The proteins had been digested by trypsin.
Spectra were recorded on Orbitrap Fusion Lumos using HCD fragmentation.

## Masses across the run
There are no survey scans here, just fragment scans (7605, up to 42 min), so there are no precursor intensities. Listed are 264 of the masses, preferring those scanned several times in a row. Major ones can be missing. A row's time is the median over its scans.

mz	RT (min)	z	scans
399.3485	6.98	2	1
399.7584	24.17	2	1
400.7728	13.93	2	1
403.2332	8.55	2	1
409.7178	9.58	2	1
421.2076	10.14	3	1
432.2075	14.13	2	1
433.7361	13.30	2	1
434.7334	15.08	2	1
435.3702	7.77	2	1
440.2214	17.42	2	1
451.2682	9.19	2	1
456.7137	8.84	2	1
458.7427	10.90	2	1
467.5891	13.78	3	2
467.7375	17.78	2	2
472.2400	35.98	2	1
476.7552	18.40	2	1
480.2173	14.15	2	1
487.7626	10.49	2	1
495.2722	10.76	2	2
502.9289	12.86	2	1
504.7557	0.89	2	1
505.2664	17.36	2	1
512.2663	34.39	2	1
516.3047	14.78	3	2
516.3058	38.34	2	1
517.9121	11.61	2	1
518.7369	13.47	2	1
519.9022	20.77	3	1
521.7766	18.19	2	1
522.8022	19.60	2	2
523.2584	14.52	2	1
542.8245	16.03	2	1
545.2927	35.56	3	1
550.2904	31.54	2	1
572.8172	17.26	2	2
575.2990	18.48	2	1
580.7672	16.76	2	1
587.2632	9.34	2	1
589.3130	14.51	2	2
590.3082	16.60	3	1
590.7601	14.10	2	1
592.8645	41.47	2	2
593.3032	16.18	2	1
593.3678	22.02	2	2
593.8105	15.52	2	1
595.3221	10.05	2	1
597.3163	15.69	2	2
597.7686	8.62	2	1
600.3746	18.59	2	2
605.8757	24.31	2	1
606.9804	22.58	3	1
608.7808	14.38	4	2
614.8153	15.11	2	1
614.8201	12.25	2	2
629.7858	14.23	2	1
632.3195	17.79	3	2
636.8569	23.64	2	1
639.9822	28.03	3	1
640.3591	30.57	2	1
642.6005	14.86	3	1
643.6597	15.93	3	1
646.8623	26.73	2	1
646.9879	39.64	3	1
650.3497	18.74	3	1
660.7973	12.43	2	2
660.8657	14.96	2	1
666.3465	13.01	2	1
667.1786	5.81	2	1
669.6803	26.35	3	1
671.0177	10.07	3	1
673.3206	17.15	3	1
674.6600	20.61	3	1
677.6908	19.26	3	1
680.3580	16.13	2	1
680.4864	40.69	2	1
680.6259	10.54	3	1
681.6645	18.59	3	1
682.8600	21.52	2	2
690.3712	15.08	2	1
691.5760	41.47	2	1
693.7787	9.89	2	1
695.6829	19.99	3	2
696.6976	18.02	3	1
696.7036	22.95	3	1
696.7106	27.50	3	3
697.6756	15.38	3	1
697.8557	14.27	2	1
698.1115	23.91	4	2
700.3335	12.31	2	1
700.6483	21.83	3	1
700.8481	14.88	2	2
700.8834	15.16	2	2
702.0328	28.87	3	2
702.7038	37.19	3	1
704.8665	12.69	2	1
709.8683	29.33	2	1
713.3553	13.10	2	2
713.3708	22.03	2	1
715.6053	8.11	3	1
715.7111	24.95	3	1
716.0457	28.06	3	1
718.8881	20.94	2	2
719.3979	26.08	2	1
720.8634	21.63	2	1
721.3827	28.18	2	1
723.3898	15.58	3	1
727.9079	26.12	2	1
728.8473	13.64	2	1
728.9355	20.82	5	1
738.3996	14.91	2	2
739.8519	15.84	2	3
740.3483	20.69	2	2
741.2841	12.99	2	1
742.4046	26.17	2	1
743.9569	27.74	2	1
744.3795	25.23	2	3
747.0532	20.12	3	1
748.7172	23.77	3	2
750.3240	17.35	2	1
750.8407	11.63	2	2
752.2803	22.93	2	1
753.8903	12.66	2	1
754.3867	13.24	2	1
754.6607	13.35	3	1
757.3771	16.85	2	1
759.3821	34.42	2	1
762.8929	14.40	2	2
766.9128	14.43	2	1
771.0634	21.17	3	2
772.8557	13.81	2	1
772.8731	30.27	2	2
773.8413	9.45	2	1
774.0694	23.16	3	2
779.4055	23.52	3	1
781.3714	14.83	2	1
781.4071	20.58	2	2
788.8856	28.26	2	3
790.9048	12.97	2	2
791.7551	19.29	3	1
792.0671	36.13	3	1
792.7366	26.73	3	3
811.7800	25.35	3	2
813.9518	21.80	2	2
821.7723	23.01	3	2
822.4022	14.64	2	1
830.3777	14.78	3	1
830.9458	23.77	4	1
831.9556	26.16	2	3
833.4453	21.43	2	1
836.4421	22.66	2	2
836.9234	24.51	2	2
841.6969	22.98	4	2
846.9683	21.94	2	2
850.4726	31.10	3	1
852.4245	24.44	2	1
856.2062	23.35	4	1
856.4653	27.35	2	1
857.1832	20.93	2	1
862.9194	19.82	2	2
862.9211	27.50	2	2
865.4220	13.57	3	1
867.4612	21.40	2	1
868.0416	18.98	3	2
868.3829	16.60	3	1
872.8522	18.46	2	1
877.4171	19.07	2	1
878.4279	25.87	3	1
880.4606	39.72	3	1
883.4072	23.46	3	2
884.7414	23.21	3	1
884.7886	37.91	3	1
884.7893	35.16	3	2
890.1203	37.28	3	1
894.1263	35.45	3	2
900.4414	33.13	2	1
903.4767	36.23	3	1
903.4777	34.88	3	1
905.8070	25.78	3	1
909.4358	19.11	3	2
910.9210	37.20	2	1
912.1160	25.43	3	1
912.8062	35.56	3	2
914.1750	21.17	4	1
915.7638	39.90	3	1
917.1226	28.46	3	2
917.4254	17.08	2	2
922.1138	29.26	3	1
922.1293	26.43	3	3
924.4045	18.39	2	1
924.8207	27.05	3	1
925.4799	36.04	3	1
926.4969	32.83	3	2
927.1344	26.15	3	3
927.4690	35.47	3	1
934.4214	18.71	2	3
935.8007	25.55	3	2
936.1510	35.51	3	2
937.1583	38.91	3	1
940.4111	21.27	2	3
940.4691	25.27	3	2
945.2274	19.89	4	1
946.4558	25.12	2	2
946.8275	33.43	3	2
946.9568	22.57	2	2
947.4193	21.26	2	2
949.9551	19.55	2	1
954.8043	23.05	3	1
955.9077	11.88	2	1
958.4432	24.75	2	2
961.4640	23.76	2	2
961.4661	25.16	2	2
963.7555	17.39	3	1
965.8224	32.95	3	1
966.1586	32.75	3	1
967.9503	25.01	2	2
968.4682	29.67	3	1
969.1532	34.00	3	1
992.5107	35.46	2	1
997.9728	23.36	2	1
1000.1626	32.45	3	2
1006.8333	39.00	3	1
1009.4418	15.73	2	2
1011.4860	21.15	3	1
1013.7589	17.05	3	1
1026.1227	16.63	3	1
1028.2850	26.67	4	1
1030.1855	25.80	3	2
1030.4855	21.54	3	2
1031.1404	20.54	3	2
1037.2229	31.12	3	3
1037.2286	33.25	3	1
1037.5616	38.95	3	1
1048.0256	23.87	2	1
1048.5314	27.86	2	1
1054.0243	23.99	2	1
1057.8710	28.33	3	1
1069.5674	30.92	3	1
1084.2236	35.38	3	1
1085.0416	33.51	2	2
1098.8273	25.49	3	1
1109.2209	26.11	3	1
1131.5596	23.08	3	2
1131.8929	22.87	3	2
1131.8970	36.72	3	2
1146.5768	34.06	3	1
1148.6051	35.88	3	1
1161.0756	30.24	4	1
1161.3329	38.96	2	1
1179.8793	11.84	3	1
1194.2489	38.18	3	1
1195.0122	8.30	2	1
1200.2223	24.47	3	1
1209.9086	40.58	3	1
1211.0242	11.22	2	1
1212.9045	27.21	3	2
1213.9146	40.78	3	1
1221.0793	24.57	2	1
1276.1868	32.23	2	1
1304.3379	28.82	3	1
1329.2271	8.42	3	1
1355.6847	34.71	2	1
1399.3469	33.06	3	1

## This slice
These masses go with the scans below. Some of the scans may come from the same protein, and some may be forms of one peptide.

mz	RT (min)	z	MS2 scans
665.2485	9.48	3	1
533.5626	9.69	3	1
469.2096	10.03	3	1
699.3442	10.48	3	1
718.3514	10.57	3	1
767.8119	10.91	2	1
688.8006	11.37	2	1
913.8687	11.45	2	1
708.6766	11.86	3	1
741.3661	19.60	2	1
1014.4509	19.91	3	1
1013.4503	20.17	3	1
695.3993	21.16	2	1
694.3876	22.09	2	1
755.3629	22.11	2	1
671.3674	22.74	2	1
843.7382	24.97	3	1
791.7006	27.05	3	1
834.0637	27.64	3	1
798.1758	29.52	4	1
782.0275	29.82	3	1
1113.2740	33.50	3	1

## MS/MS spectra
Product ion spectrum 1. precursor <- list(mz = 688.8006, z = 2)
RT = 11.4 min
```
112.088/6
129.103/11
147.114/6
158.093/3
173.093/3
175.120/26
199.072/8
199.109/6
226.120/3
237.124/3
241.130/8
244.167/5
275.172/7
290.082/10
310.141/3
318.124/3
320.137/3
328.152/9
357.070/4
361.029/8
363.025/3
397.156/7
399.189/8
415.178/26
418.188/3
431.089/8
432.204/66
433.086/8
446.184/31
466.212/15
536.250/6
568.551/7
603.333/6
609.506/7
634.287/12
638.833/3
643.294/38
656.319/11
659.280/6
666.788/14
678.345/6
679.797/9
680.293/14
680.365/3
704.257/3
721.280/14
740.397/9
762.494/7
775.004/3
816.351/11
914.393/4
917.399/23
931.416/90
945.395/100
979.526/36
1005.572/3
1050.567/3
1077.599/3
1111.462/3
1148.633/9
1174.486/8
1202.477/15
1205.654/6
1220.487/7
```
Fragment ions:
y1 +R 175.120
y3 +PC[+57.0215] 432.204
y5 +C[+57.0215]E 721.280
y7 +PI 931.416
y7²⁺ 466.212
b2 +[+27.9949]-C[+57.0215]T 290.082
b3 +R 446.184
b5 +PI 656.319
b6 +C[+57.0215] 816.351
b7 +E 945.395
b9 +PC[+57.0215] 1202.477
y1-NH3 158.093
y2-NH3 318.124
y3-NH3 415.178
y5-NH3 704.257
y7-NH3 914.393
a3 418.188
a7 917.399
a9 1174.486
p-H2O²⁺ 679.797
p-NH3²⁺ 680.293
Imm-R-NH3 112.088
Proposed sequence: [+27.9949]-C[+57.0215]TRPIC[+57.0215]EPC[+57.0215]R [0.90]

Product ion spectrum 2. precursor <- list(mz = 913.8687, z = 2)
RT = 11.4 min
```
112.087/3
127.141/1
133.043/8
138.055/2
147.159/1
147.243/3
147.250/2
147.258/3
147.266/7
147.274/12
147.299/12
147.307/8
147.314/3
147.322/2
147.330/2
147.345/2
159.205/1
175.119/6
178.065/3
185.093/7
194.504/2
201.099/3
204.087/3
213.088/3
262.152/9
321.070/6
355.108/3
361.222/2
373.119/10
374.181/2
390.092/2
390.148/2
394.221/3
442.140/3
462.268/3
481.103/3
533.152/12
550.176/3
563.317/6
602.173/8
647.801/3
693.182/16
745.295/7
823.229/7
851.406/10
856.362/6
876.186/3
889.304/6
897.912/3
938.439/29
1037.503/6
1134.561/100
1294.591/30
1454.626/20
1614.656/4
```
Fragment ions:
y9 1037.503
y10 +P 1134.561
y11 +C[+57.0215] 1294.591
y11²⁺ 647.801
y12 +C[+57.0215] 1454.626
y13 +C[+57.0215] 1614.656
y14²⁺ +P 856.362
b2 +DP 213.088
b3 +C[+57.0215] 373.119
b4 +C[+57.0215] 533.152
b5 +C[+57.0215] 693.182
b3-H2O 355.108
a2 185.093
internal C[+57.0215]C[+57.0215] 321.070
internal C[+57.0215]QT 390.148
internal C[+57.0215]C[+57.0215]C[+57.0215] 481.103
Imm-R-NH3 112.087
Imm-C(cam) 133.043
Proposed sequence: DPC[+57.0215]C[+57.0215]C[+57.0215]PRVSC[+57.0215]QTTVS [0.50] / DPC[+57.0215]C[+57.0215]C[+57.0215]RPVSC[+57.0215]QTTVS [0.10]

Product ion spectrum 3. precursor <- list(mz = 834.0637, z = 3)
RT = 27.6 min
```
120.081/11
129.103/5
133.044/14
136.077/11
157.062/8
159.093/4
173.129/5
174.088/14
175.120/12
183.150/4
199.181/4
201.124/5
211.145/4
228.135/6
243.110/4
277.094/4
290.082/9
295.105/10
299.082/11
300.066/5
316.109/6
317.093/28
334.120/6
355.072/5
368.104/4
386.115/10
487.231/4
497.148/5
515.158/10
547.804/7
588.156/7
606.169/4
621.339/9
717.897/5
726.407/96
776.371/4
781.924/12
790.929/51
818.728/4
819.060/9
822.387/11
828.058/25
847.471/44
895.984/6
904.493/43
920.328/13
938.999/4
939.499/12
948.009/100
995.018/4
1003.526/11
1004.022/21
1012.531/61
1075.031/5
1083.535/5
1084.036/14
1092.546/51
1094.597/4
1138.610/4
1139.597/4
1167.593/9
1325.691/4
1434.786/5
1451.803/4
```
Fragment ions:
y1 +R 175.120
y9 1094.597
y9²⁺ 547.804
y10²⁺ +F 621.339
y12 +PL 1451.803
y12²⁺ 726.407
y13²⁺ +E 790.929
y14²⁺ +L 847.471
y15²⁺ +N 904.493
y16²⁺ +S 948.009
y17²⁺ +E 1012.531
y18²⁺ +C[+57.0215] 1092.546
b1 +[+27.9949]-Q 157.062
b2 +C[+57.0215] 317.093
b4 +C[+57.0215]E 606.169
b7 +SNL 920.328
y12-NH3 1434.786
y12-NH3²⁺ 717.897
y13-H2O²⁺ 781.924
y15-NH3²⁺ 895.984
y16-H2O²⁺ 938.999
y16-NH3²⁺ 939.499
y17-H2O²⁺ 1003.526
y17-NH3²⁺ 1004.022
y18-H2O²⁺ 1083.535
y18-NH3²⁺ 1084.036
b2-H2O 299.082
b2-NH3 300.066
b4-H2O 588.156
p-H2O³⁺ 828.058
internal PL-CO 183.150
internal PL 211.145
internal NL 228.135
internal C[+57.0215]E 290.082
Imm-F 120.081
Imm-C(cam) 133.044
Imm-Y 136.077
Proposed sequence: [+27.9949]-QC[+57.0215]C[+57.0215]ESNLEPLFSGYIETLRR [0.85]

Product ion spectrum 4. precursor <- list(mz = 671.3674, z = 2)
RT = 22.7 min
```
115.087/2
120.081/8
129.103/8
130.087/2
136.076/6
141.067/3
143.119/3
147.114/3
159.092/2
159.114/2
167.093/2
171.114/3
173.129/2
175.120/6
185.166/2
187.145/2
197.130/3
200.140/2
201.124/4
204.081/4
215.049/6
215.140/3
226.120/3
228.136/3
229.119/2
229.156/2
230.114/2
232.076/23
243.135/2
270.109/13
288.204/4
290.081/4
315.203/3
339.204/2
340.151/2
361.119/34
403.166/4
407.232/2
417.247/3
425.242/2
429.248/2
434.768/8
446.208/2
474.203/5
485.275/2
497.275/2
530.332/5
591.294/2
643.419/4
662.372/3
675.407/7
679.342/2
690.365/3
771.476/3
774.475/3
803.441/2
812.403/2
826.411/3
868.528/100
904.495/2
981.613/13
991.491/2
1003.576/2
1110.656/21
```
Fragment ions:
y1 +R 175.120
y2 +L 288.204
y3 +E 417.247
y4 +I 530.332
y5 +I 643.419
y6 +Q 771.476
y7 +P 868.528
y7²⁺ 434.768
y8 +L 981.613
y9 +E 1110.656
b2 +AC[+57.0215] 232.076
b3 +E 361.119
b4 +L 474.203
b7 +PQI 812.403
a2 204.081
a4 446.208
internal EL-CO 215.140
internal PQ 226.120
internal EL 243.135
internal C[+57.0215]E 290.081
internal LPQ 339.204
internal C[+57.0215]EL 403.166
Proposed sequence: AC[+57.0215]ELPQIIELR [0.99]

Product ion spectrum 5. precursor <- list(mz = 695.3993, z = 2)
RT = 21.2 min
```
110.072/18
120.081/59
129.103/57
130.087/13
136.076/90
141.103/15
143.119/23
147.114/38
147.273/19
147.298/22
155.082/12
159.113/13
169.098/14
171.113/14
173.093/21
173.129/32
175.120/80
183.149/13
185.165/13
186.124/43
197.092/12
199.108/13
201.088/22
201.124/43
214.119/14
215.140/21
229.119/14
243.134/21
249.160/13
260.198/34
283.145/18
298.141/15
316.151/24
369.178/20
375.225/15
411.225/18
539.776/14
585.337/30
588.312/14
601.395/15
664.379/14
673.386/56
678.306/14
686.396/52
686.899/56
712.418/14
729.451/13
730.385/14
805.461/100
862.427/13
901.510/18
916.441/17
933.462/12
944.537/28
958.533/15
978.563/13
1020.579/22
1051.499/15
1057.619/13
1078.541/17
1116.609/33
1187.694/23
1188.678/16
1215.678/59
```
Fragment ions:
y1 +R 175.120
y7 805.461
b3 +[+42.0106]-TAT 316.151
b5 +LR 585.337
b8 +PYL 958.533
b10 +SA 1116.609
b11 +V 1215.678
y8-NH3 944.537
y9-NH3 1057.619
b2-H2O 197.092
b3-H2O 298.141
b4-H2O 411.225
b6-H2O 664.379
p-H2O²⁺ 686.396
Imm-Y 136.076
p-H2O²⁺ iso1 686.899
Proposed sequence: [+42.0106]-TATLRPYLSAVR [0.75]
Source protein: Actin-related protein 2/3 complex subunit 4 (TTLL3, A0A5G2QAE1), if the peptide is right

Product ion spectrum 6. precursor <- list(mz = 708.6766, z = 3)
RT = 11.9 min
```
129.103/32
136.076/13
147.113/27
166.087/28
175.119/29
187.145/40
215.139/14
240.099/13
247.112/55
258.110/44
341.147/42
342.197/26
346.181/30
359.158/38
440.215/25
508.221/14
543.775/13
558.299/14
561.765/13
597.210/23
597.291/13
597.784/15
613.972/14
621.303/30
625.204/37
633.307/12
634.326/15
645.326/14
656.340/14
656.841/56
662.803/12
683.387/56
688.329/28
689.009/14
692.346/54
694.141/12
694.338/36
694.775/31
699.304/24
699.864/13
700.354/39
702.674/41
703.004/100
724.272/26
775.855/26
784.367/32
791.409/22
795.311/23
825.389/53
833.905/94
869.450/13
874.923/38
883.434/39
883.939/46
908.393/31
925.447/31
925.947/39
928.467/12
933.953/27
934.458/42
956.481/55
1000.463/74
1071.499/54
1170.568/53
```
Fragment ions:
y1 +R 175.119
y10²⁺ 662.803
y12²⁺ +SR 784.367
y13²⁺ +V 833.905
y14²⁺ +V 883.434
y15²⁺ +T 933.953
b2 +[+27.9949]-TQ 258.110
b3 +T 359.158
y12-NH3²⁺ 775.855
y13-NH3²⁺ 825.389
y14-NH3²⁺ 874.923
y15-NH3²⁺ 925.447
b2-H2O 240.099
b3-H2O 341.147
b4-H2O 440.215
p-H2O³⁺ 702.674
p-NH3³⁺ 703.004
Imm-Y 136.076
y14²⁺ iso1 883.939
y15-NH3²⁺ iso1 925.947
y15²⁺ iso1 934.458
Proposed sequence: [+27.9949]-TQTVVSRPC[+57.0215]QTSC[+57.0215]YRPR [0.40]

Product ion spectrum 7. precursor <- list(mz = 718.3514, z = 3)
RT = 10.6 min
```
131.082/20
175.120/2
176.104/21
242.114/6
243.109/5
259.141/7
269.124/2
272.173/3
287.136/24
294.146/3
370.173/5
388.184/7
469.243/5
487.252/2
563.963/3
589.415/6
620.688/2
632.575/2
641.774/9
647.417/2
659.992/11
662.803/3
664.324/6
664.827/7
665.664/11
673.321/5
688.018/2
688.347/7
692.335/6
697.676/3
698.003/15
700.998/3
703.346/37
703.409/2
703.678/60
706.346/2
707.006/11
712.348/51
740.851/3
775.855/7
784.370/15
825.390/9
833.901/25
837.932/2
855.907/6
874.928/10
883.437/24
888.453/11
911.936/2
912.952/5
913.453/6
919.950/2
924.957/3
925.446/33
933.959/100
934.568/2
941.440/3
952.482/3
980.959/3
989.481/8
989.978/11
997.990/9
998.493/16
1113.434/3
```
Fragment ions:
y1 +R 175.120
y2 +P 272.173
y10²⁺ 662.803
y11²⁺ +R 740.851
y12²⁺ +S 784.370
y13²⁺ +V 833.901
y14²⁺ +V 883.437
y15²⁺ +T 933.959
y16²⁺ +Q 997.990
y16³⁺ 665.664
b2 +[+57.0215]-TQ 287.136
b3 +T 388.184
b4 +V 487.252
b15²⁺ 941.440
y12-NH3²⁺ 775.855
y13-NH3²⁺ 825.390
y14-NH3²⁺ 874.928
y15-H2O²⁺ 924.957
y15-NH3²⁺ 925.446
y16-NH3²⁺ 989.481
b2-H2O 269.124
b3-H2O 370.173
b4-H2O 469.243
b16-H2O²⁺ 980.959
a1 131.082
a2 259.141
p-H2O³⁺ 712.348
y16-NH3²⁺ iso1 989.978
y16²⁺ iso1 998.493
Proposed sequence: [+57.0215]-TQTVVSRPC[+57.0215]QTSC[+57.0215]YRPR [0.80]

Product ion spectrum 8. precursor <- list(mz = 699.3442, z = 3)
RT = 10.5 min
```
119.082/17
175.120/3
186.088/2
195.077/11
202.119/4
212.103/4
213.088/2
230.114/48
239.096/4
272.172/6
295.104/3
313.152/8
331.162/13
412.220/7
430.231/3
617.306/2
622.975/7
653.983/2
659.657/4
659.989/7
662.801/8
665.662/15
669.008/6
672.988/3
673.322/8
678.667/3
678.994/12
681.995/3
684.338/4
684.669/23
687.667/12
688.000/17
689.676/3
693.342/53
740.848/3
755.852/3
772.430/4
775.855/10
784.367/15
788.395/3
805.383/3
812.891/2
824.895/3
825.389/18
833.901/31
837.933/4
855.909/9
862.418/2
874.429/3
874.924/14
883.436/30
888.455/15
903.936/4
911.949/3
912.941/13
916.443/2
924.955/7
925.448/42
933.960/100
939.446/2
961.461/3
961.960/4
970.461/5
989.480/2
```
Fragment ions:
y1 +R 175.120
y2 +P 272.172
y7 939.446
y10²⁺ +PC[+57.0215]Q 662.801
y11²⁺ +R 740.848
y12²⁺ +S 784.367
y13²⁺ +V 833.901
y14²⁺ +V 883.436
y15²⁺ +T 933.960
y15³⁺ 622.975
y16³⁺ +Q 665.662
b2 +TQ 230.114
b3 +T 331.162
b4 +V 430.231
b7 +VSR 772.430
b16²⁺ 961.461
y12-NH3²⁺ 775.855
y13-H2O²⁺ 824.895
y13-NH3²⁺ 825.389
y14-H2O²⁺ 874.429
y14-NH3²⁺ 874.924
y15-H2O²⁺ 924.955
y15-NH3²⁺ 925.448
y16-NH3²⁺ 989.480
b2-H2O 212.103
b2-NH3 213.088
b3-H2O 313.152
b4-H2O 412.220
a2 202.119
p-H2O³⁺ 693.342
b16²⁺ iso1 961.960
Proposed sequence: TQTVVSRPC[+57.0215]QTSC[+57.0215]YRPR [0.99]

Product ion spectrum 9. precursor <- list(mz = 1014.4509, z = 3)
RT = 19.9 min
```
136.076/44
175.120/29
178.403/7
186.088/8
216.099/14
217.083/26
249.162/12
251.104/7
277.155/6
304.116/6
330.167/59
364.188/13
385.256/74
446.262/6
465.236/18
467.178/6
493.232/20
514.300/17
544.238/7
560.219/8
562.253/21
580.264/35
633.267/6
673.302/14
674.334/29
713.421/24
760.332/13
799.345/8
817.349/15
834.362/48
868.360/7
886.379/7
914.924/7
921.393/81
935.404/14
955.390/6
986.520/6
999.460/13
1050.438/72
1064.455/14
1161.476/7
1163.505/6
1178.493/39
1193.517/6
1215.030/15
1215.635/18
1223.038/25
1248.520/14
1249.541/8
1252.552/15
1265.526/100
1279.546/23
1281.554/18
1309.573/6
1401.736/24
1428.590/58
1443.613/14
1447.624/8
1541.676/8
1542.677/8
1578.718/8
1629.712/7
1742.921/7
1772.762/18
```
Fragment ions:
y1 +R 175.120
y3 +PI 385.256
y4 +E 514.300
y5 +C[+57.0215] 674.334
y6 +C[+57.0215] 834.362
y7 +T 935.404
y8 +E 1064.455
y10 +SQ 1279.546
b2 +TD 217.083
b3 +L 330.167
b4 +Y 493.232
b5 +S 580.264
b11 1252.552
b12 +G 1309.573
b5-H2O 562.253
b15-H2O 1578.718
a4 465.236
internal LYS 364.188
internal PSSC[+57.0215]Q 560.219
internal PSSC[+57.0215]QL 673.302
Imm-Y 136.076
Proposed sequence: TDLYSPSSC[+57.0215]QLGSSLYSQETC[+57.0215]C[+57.0215]EPIR selected as M+3 [0.98]

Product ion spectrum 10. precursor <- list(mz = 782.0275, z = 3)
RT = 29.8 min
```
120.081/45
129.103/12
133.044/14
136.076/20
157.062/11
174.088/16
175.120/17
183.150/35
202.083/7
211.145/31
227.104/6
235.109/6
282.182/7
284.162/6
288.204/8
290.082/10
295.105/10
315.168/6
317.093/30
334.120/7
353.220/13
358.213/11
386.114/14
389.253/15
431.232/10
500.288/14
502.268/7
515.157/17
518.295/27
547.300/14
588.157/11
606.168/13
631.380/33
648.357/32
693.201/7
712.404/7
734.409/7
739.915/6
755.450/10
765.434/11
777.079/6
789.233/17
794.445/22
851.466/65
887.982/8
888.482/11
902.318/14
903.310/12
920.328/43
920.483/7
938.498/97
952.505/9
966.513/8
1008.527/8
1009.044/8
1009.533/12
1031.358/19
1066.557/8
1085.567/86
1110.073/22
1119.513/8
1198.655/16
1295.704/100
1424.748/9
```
Compared with scan 3, this peptide measures about 156.11 Da lighter. Shared peaks include scan 3's b1, b2, b4, b7 and y1. Shifted by that mass, divided by the ion's charge: that scan's y9 to 938.498 (y8 here), y12 to 1295.704 (y11 here), y12²⁺ to 648.357 (y11²⁺ here).
Fragment ions:
y1 +R 175.120
y2 +L 288.204
y3 +T 389.253
y4 +E 518.295
y5 +I 631.380
y6 +Y 794.445
y7 +G 851.466
y8 +S 938.498
y9 +F 1085.567
y10 +L 1198.655
y11 +P 1295.704
y11²⁺ 648.357
y12 +E 1424.748
b1 +[+27.9949]-Q 157.062
b2 +C[+57.0215] 317.093
b4 +C[+57.0215]E 606.168
b5 +S 693.201
b7 +NL 920.328
y4-H2O 500.288
y8-H2O 920.483
b4-H2O 588.157
b6-H2O 789.233
b7-H2O 902.318
b8-H2O 1031.358
internal SN-CO 174.088
internal PL-CO 183.150
internal SN 202.083
internal PL 211.145
internal EP 227.104
internal FS 235.109
internal C[+57.0215]E 290.082
internal SNL 315.168
internal PLF 358.213
internal PLFSG 502.268
Imm-F 120.081
Imm-C(cam) 133.044
Imm-Y 136.076
Proposed sequence: [+27.9949]-QC[+57.0215]C[+57.0215]ESNLEPLFSGYIETLR [0.90]

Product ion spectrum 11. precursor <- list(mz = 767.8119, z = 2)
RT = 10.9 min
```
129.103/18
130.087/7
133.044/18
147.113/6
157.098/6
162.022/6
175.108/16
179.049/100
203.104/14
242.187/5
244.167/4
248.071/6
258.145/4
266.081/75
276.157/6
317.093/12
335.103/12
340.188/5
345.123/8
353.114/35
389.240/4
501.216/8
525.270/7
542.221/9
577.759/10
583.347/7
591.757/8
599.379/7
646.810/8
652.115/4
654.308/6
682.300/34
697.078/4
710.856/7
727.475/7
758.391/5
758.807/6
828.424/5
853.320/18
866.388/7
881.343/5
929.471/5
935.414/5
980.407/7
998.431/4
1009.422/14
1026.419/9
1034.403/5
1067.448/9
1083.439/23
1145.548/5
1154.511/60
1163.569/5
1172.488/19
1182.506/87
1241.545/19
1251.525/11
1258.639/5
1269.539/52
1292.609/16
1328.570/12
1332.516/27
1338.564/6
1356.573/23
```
Fragment ions:
y1 +C[+57.0215] 179.049
y2 +S 266.081
y3 +S 353.114
y8 853.320
y9 +R 1009.422
y10 +Y 1172.488
y11 +C[+57.0215] 1332.516
b2 +TT 203.104
b5 +C[+57.0215]YR 682.300
b7 +PS 866.388
b8 +C[+57.0215] 1026.419
b9 +G 1083.439
b9²⁺ 542.221
b10 +V 1182.506
b10²⁺ 591.757
b11 +S 1269.539
b12 +S 1356.573
y2-H2O 248.071
y3-H2O 335.103
b3-H2O 345.123
b11-H2O 1251.525
b12-H2O 1338.564
a2 175.108
a5 654.308
a10 1154.511
a11 1241.545
a12 1328.570
p-H2O²⁺ 758.807
internal GV-CO 129.103
internal GV 157.098
internal PSC[+57.0215]GV 501.216
Imm-C(cam) 133.044
Proposed sequence: TTC[+57.0215]YRPSC[+57.0215]GVSSC[+57.0215] [0.99]

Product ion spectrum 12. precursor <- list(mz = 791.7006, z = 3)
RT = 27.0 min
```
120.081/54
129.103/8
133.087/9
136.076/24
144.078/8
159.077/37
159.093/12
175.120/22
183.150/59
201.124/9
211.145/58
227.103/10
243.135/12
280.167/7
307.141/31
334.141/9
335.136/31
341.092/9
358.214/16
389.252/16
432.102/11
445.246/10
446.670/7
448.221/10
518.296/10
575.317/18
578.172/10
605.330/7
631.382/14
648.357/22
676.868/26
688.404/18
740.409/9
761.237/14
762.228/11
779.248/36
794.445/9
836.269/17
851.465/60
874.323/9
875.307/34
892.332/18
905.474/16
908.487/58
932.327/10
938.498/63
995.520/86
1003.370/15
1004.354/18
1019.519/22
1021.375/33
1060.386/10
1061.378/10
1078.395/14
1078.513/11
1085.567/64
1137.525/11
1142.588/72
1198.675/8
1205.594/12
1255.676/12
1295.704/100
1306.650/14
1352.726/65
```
Fragment ions:
y1 +R 175.120
y3 +TL 389.252
y4 +E[+57.0215] 575.317
y5 +I 688.404
y6 +Y 851.465
y7 +G 908.487
y8 +S 995.520
y9 +F 1142.588
y10 +L 1255.676
y11 +P 1352.726
y11²⁺ 676.868
b4 578.172
b6 +SN 779.248
b7 +L 892.332
b8 +E 1021.375
b3-NH3 432.102
b6-H2O 761.237
b6-NH3 762.228
b7-H2O 874.323
b7-NH3 875.307
b8-H2O 1003.370
b8-NH3 1004.354
internal PL-CO 183.150
internal PL 211.145
internal EP 227.103
internal LE 243.135
internal PLF 358.214
internal PLFS 445.246
Imm-F 120.081
Imm-Y 136.076
Proposed sequence: QC[+57.0215]C[+57.0215]ESNLEPLFSGYIE[+57.0215]TLR [0.75]

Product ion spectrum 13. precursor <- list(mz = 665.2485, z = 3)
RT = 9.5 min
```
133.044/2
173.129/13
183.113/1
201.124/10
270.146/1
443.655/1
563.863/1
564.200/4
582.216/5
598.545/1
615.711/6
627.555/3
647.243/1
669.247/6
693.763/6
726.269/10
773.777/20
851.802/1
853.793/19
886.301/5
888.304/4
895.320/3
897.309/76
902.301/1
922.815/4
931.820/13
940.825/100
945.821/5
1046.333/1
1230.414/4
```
Fragment ions:
y4 582.216
y5 +S 669.247
y6 +G 726.269
y7 +C[+57.0215] 886.301
y7²⁺ 443.655
y8 +C[+57.0215] 1046.333
y10 +PS 1230.414
y10²⁺ 615.711
y11²⁺ +R 693.763
y12²⁺ +C[+57.0215] 773.777
y13²⁺ +C[+57.0215] 853.793
y14²⁺ +S 897.309
y14³⁺ 598.545
y15²⁺ +S 940.825
y15³⁺ 627.555
b2 +IS 201.124
y4-H2O 564.200
y14-H2O²⁺ 888.304
y15-H2O²⁺ 931.820
b2-H2O 183.113
b3-H2O 270.146
a2 173.129
Imm-C(cam) 133.044
Proposed sequence: ISSC[+57.0215]C[+57.0215]RPSC[+57.0215]C[+57.0215]GSSC[+57.0215]C[+57.0215]R [0.99]

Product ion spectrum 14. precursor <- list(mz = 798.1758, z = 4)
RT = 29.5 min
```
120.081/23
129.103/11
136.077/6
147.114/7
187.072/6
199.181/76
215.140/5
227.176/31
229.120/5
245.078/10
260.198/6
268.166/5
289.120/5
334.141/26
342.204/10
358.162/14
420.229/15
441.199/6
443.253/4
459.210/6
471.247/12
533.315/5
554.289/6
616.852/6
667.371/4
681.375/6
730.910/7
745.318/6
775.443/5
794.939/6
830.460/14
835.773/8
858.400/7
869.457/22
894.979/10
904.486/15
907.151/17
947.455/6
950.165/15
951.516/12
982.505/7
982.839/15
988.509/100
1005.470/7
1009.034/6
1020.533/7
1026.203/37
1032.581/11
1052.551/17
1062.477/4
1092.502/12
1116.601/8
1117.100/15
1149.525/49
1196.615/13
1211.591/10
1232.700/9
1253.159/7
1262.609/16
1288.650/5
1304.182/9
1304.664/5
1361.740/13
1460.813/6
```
Fragment ions:
y1 +K 147.114
y2 +L 260.198
y3 +C[+57.0215] 420.229
y4 +I 533.315
y6 +EL 775.443
y7 +E 904.486
y8 +K 1032.581
y10 +SL 1232.700
y10²⁺ 616.852
y11 +E 1361.740
y11²⁺ 681.375
y12 +V 1460.813
y12²⁺ 730.910
y13²⁺ +Q 794.939
y14²⁺ +A 830.460
y15²⁺ +E 894.979
y16²⁺ +L 951.516
y17²⁺ +D 1009.034
y18²⁺ +S 1052.551
y19²⁺ +K 1116.601
y20²⁺ +C[+57.0215] 1196.615
y21²⁺ +L 1253.159
y21³⁺ 835.773
y22³⁺ +T 869.457
y23³⁺ +L 907.151
y24³⁺ +E 950.165
y25³⁺ +D 988.509
y26³⁺ +L 1026.203
b2 +IL 227.176
b3 +D 342.204
b4 +E 471.247
b11 1288.650
y1-H2O 129.103
b6-H2O 667.371
a2 199.181
a4 443.253
internal LT 215.140
internal LD 229.120
internal DE 245.078
internal LDE 358.162
internal DELT 459.210
y19²⁺ iso1 1117.100
Proposed sequence: ILDELTLC[+57.0215]KSDLEAQVESLKEELIC[+57.0215]LK [0.50] / ILDELTLC[+57.0215]KSDLEAQVESLKEELLC[+57.0215]LK [0.50]

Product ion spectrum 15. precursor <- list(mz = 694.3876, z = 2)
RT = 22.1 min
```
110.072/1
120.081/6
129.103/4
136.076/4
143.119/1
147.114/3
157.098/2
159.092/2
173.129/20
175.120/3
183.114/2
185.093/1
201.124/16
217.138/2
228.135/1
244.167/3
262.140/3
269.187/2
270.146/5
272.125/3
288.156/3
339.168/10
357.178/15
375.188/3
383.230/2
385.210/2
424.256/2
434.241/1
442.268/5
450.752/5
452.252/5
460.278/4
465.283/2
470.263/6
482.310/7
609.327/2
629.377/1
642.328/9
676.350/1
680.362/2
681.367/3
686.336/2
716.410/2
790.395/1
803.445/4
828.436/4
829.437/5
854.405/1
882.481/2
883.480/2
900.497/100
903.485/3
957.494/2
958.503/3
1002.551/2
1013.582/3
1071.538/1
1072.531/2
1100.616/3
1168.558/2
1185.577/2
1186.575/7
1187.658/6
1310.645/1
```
Fragment ions:
y1 +R 175.120
y4 +PPL 482.310
y5 +F 629.377
y6 +S 716.410
y7 +S 803.445
y8 +P 900.497
y8²⁺ 450.752
y9 +I 1013.582
y10 +S 1100.616
b2 +SL 201.124
b3 +S 288.156
b4 +S 375.188
y4-NH3 465.283
y8-H2O 882.481
b2-H2O 183.114
b3-H2O 270.146
b4-H2O 357.178
b5-H2O 470.263
a2 173.129
internal PS-CO 157.098
internal PS 185.093
internal PSS 272.125
internal SSIP 385.210
Imm-F 120.081
y8-H2O iso1 883.480
Proposed sequence: SLSSIPSSFPPLR [0.99]

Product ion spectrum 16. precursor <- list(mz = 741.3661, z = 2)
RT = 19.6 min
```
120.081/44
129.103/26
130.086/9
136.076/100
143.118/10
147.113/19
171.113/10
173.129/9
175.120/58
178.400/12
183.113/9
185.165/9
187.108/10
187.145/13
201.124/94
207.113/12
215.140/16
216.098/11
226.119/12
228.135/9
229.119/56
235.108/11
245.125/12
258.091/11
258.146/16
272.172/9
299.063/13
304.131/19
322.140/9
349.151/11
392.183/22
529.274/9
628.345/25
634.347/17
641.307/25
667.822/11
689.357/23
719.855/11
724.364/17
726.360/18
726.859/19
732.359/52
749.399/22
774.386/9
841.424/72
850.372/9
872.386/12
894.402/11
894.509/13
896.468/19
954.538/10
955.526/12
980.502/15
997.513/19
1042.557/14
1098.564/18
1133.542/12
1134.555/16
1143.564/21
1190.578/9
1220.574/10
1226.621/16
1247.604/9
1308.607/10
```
Fragment ions:
y1 +R 175.120
y7 841.424
y8 +R 997.513
b3 +SSF 322.140
b5 +YR 641.307
b9 1133.542
b10 +S 1220.574
y2-NH3 245.125
y6-H2O 726.360
y8-NH3 980.502
y9-NH3 1143.564
b3-H2O 304.131
p-H2O²⁺ 732.359
Imm-F 120.081
Imm-Y 136.076
b9 iso1 1134.555
Proposed sequence: SSFYRPTFFSSR [0.99]

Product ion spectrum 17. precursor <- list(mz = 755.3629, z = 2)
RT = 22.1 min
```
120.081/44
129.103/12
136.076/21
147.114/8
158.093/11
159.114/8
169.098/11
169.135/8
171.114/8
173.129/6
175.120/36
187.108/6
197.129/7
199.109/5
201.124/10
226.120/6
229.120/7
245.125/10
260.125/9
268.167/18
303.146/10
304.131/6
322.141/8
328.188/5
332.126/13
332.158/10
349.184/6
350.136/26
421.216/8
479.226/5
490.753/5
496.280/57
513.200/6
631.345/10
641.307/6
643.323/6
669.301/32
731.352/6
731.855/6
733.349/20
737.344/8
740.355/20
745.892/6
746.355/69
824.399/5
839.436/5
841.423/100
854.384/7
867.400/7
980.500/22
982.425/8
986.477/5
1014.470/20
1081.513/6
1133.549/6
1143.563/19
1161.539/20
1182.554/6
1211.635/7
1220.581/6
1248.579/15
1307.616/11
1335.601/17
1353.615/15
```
Relative to scan 16, this peptide measures about 27.99 Da heavier. The peaks in common include scan 16's y1 and y7. Moved by the same mass: that scan's b3 to 350.136, b5 to 669.301, b9 to 1161.539, b10 to 1248.579.
Fragment ions:
y1 +R 175.120
y3 +SS 349.184
y5 +FF 643.323
y7 +PT 841.423
y7²⁺ 421.216
b3 +[+27.9949]-SSF 350.136
b4 +Y 513.200
b5 +R 669.301
b7 +PT 867.400
b8 +F 1014.470
b9 +F 1161.539
b10 +S 1248.579
b11 +S 1335.601
y1-NH3 158.093
y2-NH3 245.125
y3-NH3 332.158
y4-NH3 479.226
y7-NH3 824.399
y8-NH3 980.500
y8-NH3²⁺ 490.753
y9-NH3 1143.563
b3-H2O 332.126
a3 322.141
a5 641.307
a8 986.477
a9 1133.549
a10 1220.581
a11 1307.616
p-H2O²⁺ 746.355
internal PT-CO 171.114
internal PT 199.109
Imm-F 120.081
Imm-Y 136.076
Proposed sequence: [+27.9949]-SSFYRPTFFSSR [0.80]

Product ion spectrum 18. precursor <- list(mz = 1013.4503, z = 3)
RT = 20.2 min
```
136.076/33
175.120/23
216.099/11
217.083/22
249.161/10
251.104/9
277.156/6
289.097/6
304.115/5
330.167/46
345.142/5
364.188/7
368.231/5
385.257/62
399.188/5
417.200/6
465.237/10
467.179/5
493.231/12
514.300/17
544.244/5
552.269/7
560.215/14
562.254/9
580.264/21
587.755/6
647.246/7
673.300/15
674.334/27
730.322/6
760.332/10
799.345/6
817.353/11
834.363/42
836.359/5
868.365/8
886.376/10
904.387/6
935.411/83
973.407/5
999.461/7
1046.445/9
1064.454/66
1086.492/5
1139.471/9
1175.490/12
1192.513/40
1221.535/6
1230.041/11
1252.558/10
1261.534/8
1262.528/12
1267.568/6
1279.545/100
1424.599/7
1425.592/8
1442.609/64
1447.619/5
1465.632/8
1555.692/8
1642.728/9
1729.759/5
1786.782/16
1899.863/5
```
Fragment ions:
y1 +R 175.120
y3 +PI 385.257
y4 +E 514.300
y5 +C[+57.0215] 674.334
y6 +C[+57.0215] 834.363
y7 +T 935.411
y8 +E 1064.454
y9 +Q 1192.513
y10 +S 1279.545
y11 +Y 1442.609
y12 +L 1555.692
y13 +S 1642.728
y14 +S 1729.759
y15 +G 1786.782
y16 +L 1899.863
y21²⁺ 1230.041
b2 +TD 217.083
b3 +L 330.167
b4 +Y 493.231
b5 +S 580.264
b10 1139.471
b11 +L 1252.558
y3-NH3 368.231
y8-H2O 1046.445
y9-NH3 1175.490
y9-H2O²⁺ 587.755
y10-H2O 1261.534
y10-NH3 1262.528
y11-H2O 1424.599
y11-NH3 1425.592
y21-NH3²⁺ 1221.535
b5-H2O 562.254
b14-H2O 1465.632
a4 465.237
a5 552.269
internal SQ 216.099
internal LY-CO 249.161
internal YS 251.104
internal LY 277.156
internal C[+57.0215]Q 289.097
internal SQE 345.142
internal LYS 364.188
internal PSSC[+57.0215]Q 560.215
internal PSSC[+57.0215]QL 673.300
Imm-Y 136.076
Proposed sequence: TDLYSPSSC[+57.0215]QLGSSLYSQETC[+57.0215]C[+57.0215]EPIR [0.99]

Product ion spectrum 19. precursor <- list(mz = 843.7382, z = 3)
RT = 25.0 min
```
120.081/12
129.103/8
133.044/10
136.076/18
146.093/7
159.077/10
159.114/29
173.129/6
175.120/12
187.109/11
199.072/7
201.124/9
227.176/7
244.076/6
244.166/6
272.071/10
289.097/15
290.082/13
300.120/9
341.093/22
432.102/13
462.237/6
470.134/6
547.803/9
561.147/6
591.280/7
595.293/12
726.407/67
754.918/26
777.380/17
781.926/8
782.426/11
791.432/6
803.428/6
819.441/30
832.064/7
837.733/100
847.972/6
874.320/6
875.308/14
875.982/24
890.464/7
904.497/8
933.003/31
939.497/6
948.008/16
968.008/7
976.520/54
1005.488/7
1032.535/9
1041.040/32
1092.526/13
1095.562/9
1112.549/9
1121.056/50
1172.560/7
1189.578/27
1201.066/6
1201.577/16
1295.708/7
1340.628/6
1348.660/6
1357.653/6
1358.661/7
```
Compared with scan 3, this peptide measures about 29.02 Da heavier. Shared peaks include that scan's y1, y9²⁺ and y12²⁺.
Fragment ions:
y1 +R 175.120
y9²⁺ 547.803
y12²⁺ +PLF 726.407
y13²⁺ +E[+57.0215] 819.441
y14²⁺ +L 875.982
y15²⁺ +N 933.003
y16²⁺ +S 976.520
y17²⁺ +E 1041.040
y18²⁺ +C[+57.0215] 1121.056
y19²⁺ +C[+57.0215] 1201.066
b2 +QC[+57.0215] 289.097
y16-NH3²⁺ 968.008
y17-NH3²⁺ 1032.535
y18-NH3²⁺ 1112.549
b2-NH3 272.071
b3-NH3 432.102
b4-NH3 561.147
b7-H2O 874.320
b7-NH3 875.308
p-H2O³⁺ 837.733
internal C[+57.0215]E 290.082
Imm-F 120.081
Imm-C(cam) 133.044
Imm-Y 136.076
y19²⁺ iso1 1201.577
Proposed sequence: QC[+57.0215]C[+57.0215]ESNLE[+57.0215]PLFSGYIETLRR [0.70]

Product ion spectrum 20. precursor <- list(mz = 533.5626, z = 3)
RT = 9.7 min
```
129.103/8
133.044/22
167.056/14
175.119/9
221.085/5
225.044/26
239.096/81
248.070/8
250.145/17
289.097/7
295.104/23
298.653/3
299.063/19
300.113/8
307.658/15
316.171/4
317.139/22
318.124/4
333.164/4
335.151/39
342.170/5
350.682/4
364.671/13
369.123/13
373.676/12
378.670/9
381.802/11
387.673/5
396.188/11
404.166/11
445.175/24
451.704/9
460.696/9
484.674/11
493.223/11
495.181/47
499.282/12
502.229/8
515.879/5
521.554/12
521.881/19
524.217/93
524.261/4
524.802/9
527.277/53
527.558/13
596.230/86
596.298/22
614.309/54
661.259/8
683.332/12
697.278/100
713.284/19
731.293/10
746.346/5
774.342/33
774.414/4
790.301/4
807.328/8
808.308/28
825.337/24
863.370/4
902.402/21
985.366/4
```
Fragment ions:
y1 +R 175.119
y2 +C[+57.0215] 335.151
y3 +C[+57.0215] 495.181
y4 +T 596.230
y5 +T 697.278
y6 +Q 825.337
y7 +C[+57.0215] 985.366
b2 +C[+57.0215]R 317.139
b4 +PI 527.277
b5 +S 614.309
b5²⁺ 307.658
b6 +C[+57.0215] 774.342
b6²⁺ 387.673
b7 +Q 902.402
b7²⁺ 451.704
b8²⁺ +T 502.229
y2-NH3 318.124
y6-H2O 807.328
y6-NH3 808.308
y6-H2O²⁺ 404.166
y7-NH3²⁺ 484.674
b2-NH3 300.113
b5-H2O 596.298
b5-H2O²⁺ 298.653
b6-H2O²⁺ 378.670
b8-H2O²⁺ 493.223
a1 133.044
a4 499.282
a6 746.346
p-H2O³⁺ 527.558
internal SC[+57.0215] 248.070
internal C[+57.0215]Q 289.097
Proposed sequence: C[+57.0215]RPISC[+57.0215]QTTC[+57.0215]C[+57.0215]R [0.99]

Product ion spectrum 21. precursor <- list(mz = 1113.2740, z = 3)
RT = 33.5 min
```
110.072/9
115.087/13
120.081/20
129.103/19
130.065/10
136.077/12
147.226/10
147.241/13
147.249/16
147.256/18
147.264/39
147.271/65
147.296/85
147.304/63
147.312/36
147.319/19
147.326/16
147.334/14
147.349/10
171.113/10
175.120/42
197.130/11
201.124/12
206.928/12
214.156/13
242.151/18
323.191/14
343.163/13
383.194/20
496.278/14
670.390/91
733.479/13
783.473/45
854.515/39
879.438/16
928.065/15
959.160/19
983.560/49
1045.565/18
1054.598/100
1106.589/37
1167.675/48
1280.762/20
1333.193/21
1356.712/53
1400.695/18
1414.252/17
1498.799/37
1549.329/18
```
Fragment ions:
y1 +R 175.120
y6 670.390
y7 +L 783.473
y8 +A 854.515
y9 +E 983.560
y10 +A 1054.598
y11 +I 1167.675
y12 +L 1280.762
y20²⁺ 1106.589
y24²⁺ 1356.712
b2 +QL 242.151
b4-NH3 383.194
b5-NH3 496.278
a2 214.156
internal GL 171.113
internal PV 197.130
internal LS 201.124
Proposed sequence: QLTGLLWNLSSTDELKEELIAEALPVLADR [0.90]

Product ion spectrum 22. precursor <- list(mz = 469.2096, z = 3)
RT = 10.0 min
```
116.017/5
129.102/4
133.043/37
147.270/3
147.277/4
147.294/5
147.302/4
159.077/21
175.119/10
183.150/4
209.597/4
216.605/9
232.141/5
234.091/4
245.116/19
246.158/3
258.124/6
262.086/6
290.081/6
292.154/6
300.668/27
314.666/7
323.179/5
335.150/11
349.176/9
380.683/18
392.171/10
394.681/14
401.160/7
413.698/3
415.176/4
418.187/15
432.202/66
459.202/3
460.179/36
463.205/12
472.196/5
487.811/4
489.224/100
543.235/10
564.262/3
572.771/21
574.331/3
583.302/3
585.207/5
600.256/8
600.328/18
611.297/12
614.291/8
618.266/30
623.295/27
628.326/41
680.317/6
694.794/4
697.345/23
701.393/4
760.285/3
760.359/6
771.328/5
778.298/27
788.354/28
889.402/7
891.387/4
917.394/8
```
Fragment ions: -
Proposed sequence: no peptide assigned

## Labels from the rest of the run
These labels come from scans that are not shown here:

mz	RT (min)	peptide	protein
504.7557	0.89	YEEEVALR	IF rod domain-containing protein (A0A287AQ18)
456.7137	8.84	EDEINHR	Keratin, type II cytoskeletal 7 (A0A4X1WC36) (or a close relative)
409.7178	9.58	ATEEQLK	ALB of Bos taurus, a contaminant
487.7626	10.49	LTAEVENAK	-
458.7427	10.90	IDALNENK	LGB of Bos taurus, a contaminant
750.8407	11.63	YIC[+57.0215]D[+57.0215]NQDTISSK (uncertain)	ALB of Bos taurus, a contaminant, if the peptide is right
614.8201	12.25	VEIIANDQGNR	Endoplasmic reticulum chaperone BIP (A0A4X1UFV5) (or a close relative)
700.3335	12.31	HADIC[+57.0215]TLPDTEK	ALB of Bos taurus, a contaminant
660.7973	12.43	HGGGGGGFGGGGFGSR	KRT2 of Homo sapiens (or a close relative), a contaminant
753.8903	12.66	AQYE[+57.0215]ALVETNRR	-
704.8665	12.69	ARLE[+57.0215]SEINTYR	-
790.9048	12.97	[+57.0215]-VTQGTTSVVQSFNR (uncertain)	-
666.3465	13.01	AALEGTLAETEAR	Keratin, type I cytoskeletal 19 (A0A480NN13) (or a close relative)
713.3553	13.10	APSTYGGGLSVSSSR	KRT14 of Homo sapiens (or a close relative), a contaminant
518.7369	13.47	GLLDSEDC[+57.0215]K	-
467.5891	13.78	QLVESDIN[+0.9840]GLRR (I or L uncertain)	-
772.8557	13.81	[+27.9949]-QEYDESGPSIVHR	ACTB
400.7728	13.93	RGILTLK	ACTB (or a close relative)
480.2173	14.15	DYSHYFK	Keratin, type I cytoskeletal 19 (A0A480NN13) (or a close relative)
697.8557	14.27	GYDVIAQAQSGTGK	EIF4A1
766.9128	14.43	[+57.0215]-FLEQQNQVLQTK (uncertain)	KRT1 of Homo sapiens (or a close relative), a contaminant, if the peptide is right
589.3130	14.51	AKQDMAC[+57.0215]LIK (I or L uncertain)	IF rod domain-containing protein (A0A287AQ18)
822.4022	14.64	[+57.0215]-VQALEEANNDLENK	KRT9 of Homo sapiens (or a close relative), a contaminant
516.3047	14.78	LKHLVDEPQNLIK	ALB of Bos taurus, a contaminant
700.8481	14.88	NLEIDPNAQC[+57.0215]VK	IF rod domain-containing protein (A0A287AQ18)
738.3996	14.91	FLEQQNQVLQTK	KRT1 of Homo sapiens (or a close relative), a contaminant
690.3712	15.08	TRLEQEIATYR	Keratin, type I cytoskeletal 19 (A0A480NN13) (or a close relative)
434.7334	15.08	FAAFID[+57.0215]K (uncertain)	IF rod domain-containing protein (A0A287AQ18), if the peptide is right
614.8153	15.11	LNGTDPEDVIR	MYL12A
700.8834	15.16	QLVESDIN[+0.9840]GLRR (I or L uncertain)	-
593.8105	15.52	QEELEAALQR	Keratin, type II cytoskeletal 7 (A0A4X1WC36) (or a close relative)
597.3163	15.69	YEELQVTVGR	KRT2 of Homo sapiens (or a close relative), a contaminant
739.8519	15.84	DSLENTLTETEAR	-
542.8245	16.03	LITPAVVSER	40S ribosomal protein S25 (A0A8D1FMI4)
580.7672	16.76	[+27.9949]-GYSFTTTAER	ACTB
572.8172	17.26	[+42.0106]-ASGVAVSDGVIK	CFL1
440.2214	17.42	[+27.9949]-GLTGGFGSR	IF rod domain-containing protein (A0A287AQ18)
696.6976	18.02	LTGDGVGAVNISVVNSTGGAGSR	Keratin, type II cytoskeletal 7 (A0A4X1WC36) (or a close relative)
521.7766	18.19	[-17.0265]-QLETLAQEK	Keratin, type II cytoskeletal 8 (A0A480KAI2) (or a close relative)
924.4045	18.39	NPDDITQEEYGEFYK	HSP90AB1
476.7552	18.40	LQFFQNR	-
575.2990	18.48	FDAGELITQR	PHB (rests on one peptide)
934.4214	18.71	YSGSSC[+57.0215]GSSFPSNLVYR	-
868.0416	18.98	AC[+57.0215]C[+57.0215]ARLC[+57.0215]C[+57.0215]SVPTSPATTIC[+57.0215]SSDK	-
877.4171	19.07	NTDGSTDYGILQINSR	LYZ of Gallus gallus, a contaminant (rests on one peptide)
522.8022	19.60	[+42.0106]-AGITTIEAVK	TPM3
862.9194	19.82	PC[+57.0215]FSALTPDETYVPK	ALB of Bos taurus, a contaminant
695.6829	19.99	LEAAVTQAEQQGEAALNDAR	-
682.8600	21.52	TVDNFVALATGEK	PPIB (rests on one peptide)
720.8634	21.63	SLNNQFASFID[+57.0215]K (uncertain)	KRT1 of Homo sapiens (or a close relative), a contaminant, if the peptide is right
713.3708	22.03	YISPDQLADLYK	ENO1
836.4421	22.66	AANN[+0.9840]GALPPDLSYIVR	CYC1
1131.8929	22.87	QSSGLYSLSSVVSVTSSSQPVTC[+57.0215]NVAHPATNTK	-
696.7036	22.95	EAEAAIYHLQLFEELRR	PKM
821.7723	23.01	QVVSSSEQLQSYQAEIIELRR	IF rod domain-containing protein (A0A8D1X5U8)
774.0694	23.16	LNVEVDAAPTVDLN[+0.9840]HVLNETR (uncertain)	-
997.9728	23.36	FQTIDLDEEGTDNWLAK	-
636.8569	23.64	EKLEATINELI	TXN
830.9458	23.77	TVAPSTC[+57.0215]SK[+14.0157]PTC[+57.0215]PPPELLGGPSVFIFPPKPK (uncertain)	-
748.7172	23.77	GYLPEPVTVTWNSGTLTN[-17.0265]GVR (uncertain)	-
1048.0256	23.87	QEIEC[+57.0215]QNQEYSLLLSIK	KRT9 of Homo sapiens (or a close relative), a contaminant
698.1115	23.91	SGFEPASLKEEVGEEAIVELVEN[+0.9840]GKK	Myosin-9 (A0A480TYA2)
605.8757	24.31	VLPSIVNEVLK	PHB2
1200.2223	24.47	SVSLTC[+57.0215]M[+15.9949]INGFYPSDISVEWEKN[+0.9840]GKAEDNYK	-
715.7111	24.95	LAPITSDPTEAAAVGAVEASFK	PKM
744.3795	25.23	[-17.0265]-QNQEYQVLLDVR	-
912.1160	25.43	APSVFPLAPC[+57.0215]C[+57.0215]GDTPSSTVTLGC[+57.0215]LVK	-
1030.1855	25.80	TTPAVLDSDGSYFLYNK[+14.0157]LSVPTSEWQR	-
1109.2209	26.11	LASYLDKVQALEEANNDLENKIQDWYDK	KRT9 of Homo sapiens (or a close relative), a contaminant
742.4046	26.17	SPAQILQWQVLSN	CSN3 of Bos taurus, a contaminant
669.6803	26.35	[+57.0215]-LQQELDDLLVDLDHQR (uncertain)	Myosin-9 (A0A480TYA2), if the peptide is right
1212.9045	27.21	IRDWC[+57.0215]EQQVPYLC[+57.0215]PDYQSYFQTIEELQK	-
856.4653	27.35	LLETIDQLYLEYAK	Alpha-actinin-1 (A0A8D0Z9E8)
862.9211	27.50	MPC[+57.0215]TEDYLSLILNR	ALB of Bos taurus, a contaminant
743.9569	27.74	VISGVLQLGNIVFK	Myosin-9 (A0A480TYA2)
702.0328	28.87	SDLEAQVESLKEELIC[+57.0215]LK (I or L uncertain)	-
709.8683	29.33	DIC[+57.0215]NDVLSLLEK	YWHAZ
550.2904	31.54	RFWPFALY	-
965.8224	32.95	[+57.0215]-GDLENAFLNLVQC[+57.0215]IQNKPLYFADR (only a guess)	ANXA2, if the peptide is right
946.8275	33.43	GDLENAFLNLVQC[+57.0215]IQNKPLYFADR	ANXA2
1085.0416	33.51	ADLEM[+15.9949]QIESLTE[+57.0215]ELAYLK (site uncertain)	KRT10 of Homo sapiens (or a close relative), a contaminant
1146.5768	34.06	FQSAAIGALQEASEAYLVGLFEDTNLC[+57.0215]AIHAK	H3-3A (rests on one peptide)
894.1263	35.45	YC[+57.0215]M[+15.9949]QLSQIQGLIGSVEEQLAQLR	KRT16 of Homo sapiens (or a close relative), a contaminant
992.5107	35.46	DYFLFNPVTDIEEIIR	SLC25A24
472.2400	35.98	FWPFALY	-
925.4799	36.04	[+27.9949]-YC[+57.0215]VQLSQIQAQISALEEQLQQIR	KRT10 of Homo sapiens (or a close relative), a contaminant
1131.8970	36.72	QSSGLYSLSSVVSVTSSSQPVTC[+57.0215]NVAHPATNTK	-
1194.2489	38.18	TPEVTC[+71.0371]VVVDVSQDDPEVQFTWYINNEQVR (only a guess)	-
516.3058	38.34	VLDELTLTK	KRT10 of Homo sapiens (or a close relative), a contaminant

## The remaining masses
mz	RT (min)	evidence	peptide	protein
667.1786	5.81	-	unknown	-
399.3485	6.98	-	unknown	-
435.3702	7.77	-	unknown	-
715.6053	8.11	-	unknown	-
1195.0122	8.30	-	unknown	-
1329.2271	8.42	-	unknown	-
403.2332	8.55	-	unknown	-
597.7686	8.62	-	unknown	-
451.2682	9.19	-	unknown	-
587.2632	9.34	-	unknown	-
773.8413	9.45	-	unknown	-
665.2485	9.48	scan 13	ISSC[+57.0215]C[+57.0215]RPSC[+57.0215]C[+57.0215]GSSC[+57.0215]C[+57.0215]R	-
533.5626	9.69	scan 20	C[+57.0215]RPISC[+57.0215]QTTC[+57.0215]C[+57.0215]R	-
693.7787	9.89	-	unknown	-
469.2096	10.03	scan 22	unknown	-
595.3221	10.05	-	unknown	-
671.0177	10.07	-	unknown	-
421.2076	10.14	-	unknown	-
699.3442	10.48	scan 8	TQTVVSRPC[+57.0215]QTSC[+57.0215]YRPR	-
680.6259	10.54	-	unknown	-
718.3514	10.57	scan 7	[+57.0215]-TQTVVSRPC[+57.0215]QTSC[+57.0215]YRPR (uncertain)	-
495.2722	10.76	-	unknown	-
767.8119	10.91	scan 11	TTC[+57.0215]YRPSC[+57.0215]GVSSC[+57.0215]	-
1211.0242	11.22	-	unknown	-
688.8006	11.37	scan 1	[+27.9949]-C[+57.0215]TRPIC[+57.0215]EPC[+57.0215]R	-
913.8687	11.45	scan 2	DPC[+57.0215]C[+57.0215]C[+57.0215]PRVSC[+57.0215]QTTVS (only a guess)	-
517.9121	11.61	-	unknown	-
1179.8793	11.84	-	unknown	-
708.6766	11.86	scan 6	[+27.9949]-TQTVVSRPC[+57.0215]QTSC[+57.0215]YRPR (only a guess)	-
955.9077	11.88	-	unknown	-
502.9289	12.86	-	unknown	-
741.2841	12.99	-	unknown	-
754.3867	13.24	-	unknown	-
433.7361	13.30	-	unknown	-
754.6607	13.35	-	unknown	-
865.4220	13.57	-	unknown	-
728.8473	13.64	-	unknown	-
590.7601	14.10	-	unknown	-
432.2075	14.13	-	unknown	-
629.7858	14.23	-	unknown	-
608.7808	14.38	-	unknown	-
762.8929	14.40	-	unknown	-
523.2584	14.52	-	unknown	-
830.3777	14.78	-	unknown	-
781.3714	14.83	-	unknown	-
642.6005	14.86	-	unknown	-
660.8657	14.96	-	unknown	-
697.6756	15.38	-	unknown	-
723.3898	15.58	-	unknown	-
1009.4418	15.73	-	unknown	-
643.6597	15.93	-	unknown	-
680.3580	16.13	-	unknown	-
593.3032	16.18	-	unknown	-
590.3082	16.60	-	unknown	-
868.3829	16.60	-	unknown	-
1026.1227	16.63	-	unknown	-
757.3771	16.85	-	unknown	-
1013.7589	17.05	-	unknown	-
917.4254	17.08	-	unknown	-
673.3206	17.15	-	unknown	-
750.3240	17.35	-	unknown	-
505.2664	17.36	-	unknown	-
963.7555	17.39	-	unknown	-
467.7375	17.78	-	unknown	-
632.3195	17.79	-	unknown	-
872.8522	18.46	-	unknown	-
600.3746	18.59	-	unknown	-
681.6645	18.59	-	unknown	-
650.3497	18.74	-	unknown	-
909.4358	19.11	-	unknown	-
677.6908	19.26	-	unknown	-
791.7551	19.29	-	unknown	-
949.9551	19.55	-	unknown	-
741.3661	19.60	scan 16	SSFYRPTFFSSR	-
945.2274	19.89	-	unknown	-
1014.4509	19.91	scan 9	TDLYSPSSC[+57.0215]QLGSSLYSQETC[+57.0215]C[+57.0215]EPIR selected as M+3	-
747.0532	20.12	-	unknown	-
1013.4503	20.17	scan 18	TDLYSPSSC[+57.0215]QLGSSLYSQETC[+57.0215]C[+57.0215]EPIR	-
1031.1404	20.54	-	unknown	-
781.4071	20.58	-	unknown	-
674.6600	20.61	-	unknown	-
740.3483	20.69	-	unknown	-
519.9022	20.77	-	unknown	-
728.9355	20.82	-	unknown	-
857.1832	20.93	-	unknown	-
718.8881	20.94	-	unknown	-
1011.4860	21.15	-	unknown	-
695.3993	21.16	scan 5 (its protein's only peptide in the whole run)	[+42.0106]-TATLRPYLSAVR (uncertain)	TTLL3, if the peptide is right (rests on one peptide)
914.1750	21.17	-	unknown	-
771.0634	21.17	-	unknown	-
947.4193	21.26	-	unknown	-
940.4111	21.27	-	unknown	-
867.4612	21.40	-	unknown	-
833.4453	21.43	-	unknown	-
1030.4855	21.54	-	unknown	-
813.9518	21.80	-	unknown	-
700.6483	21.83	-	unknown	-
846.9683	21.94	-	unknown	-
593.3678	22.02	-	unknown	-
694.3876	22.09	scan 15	SLSSIPSSFPPLR	-
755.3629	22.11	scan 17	[+27.9949]-SSFYRPTFFSSR (uncertain)	-
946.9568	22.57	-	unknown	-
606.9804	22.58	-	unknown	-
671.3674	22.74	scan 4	AC[+57.0215]ELPQIIELR	-
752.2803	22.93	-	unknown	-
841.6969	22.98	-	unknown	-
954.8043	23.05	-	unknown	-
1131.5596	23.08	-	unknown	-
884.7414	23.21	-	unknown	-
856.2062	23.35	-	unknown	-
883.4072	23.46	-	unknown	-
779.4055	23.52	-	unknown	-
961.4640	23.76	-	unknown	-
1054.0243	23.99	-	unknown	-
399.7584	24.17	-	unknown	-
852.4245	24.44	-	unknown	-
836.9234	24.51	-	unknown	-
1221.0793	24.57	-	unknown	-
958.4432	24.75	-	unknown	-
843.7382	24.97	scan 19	QC[+57.0215]C[+57.0215]ESNLE[+57.0215]PLFSGYIETLRR (uncertain)	-
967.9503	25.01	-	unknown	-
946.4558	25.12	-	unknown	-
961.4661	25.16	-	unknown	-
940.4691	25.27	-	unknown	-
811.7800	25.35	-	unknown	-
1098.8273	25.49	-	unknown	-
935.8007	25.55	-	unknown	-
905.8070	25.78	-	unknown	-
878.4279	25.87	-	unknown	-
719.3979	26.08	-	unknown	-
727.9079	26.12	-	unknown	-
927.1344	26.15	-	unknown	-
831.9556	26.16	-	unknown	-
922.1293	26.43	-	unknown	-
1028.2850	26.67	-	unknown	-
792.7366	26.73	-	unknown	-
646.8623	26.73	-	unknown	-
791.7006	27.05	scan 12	QC[+57.0215]C[+57.0215]ESNLEPLFSGYIE[+57.0215]TLR (uncertain)	-
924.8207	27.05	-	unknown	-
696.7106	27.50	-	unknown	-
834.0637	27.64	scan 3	[+27.9949]-QC[+57.0215]C[+57.0215]ESNLEPLFSGYIETLRR	-
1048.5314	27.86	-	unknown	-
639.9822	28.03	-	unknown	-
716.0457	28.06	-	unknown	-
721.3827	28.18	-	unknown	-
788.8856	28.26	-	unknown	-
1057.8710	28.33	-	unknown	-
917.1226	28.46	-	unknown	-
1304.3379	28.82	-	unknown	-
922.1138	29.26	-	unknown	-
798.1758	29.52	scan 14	ILDELTLC[+57.0215]KSDLEAQVESLKEELIC[+57.0215]LK (I or L uncertain)	-
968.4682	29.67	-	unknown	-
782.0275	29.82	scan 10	[+27.9949]-QC[+57.0215]C[+57.0215]ESNLEPLFSGYIETLR	-
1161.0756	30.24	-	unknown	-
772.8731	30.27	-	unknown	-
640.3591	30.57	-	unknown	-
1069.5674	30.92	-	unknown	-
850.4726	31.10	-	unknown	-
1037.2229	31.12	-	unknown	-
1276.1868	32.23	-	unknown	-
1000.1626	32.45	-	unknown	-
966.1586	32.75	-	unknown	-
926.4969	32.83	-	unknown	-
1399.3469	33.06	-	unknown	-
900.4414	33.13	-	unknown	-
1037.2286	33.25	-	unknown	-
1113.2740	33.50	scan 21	QLTGLLWNLSSTDELKEELIAEALPVLADR	-
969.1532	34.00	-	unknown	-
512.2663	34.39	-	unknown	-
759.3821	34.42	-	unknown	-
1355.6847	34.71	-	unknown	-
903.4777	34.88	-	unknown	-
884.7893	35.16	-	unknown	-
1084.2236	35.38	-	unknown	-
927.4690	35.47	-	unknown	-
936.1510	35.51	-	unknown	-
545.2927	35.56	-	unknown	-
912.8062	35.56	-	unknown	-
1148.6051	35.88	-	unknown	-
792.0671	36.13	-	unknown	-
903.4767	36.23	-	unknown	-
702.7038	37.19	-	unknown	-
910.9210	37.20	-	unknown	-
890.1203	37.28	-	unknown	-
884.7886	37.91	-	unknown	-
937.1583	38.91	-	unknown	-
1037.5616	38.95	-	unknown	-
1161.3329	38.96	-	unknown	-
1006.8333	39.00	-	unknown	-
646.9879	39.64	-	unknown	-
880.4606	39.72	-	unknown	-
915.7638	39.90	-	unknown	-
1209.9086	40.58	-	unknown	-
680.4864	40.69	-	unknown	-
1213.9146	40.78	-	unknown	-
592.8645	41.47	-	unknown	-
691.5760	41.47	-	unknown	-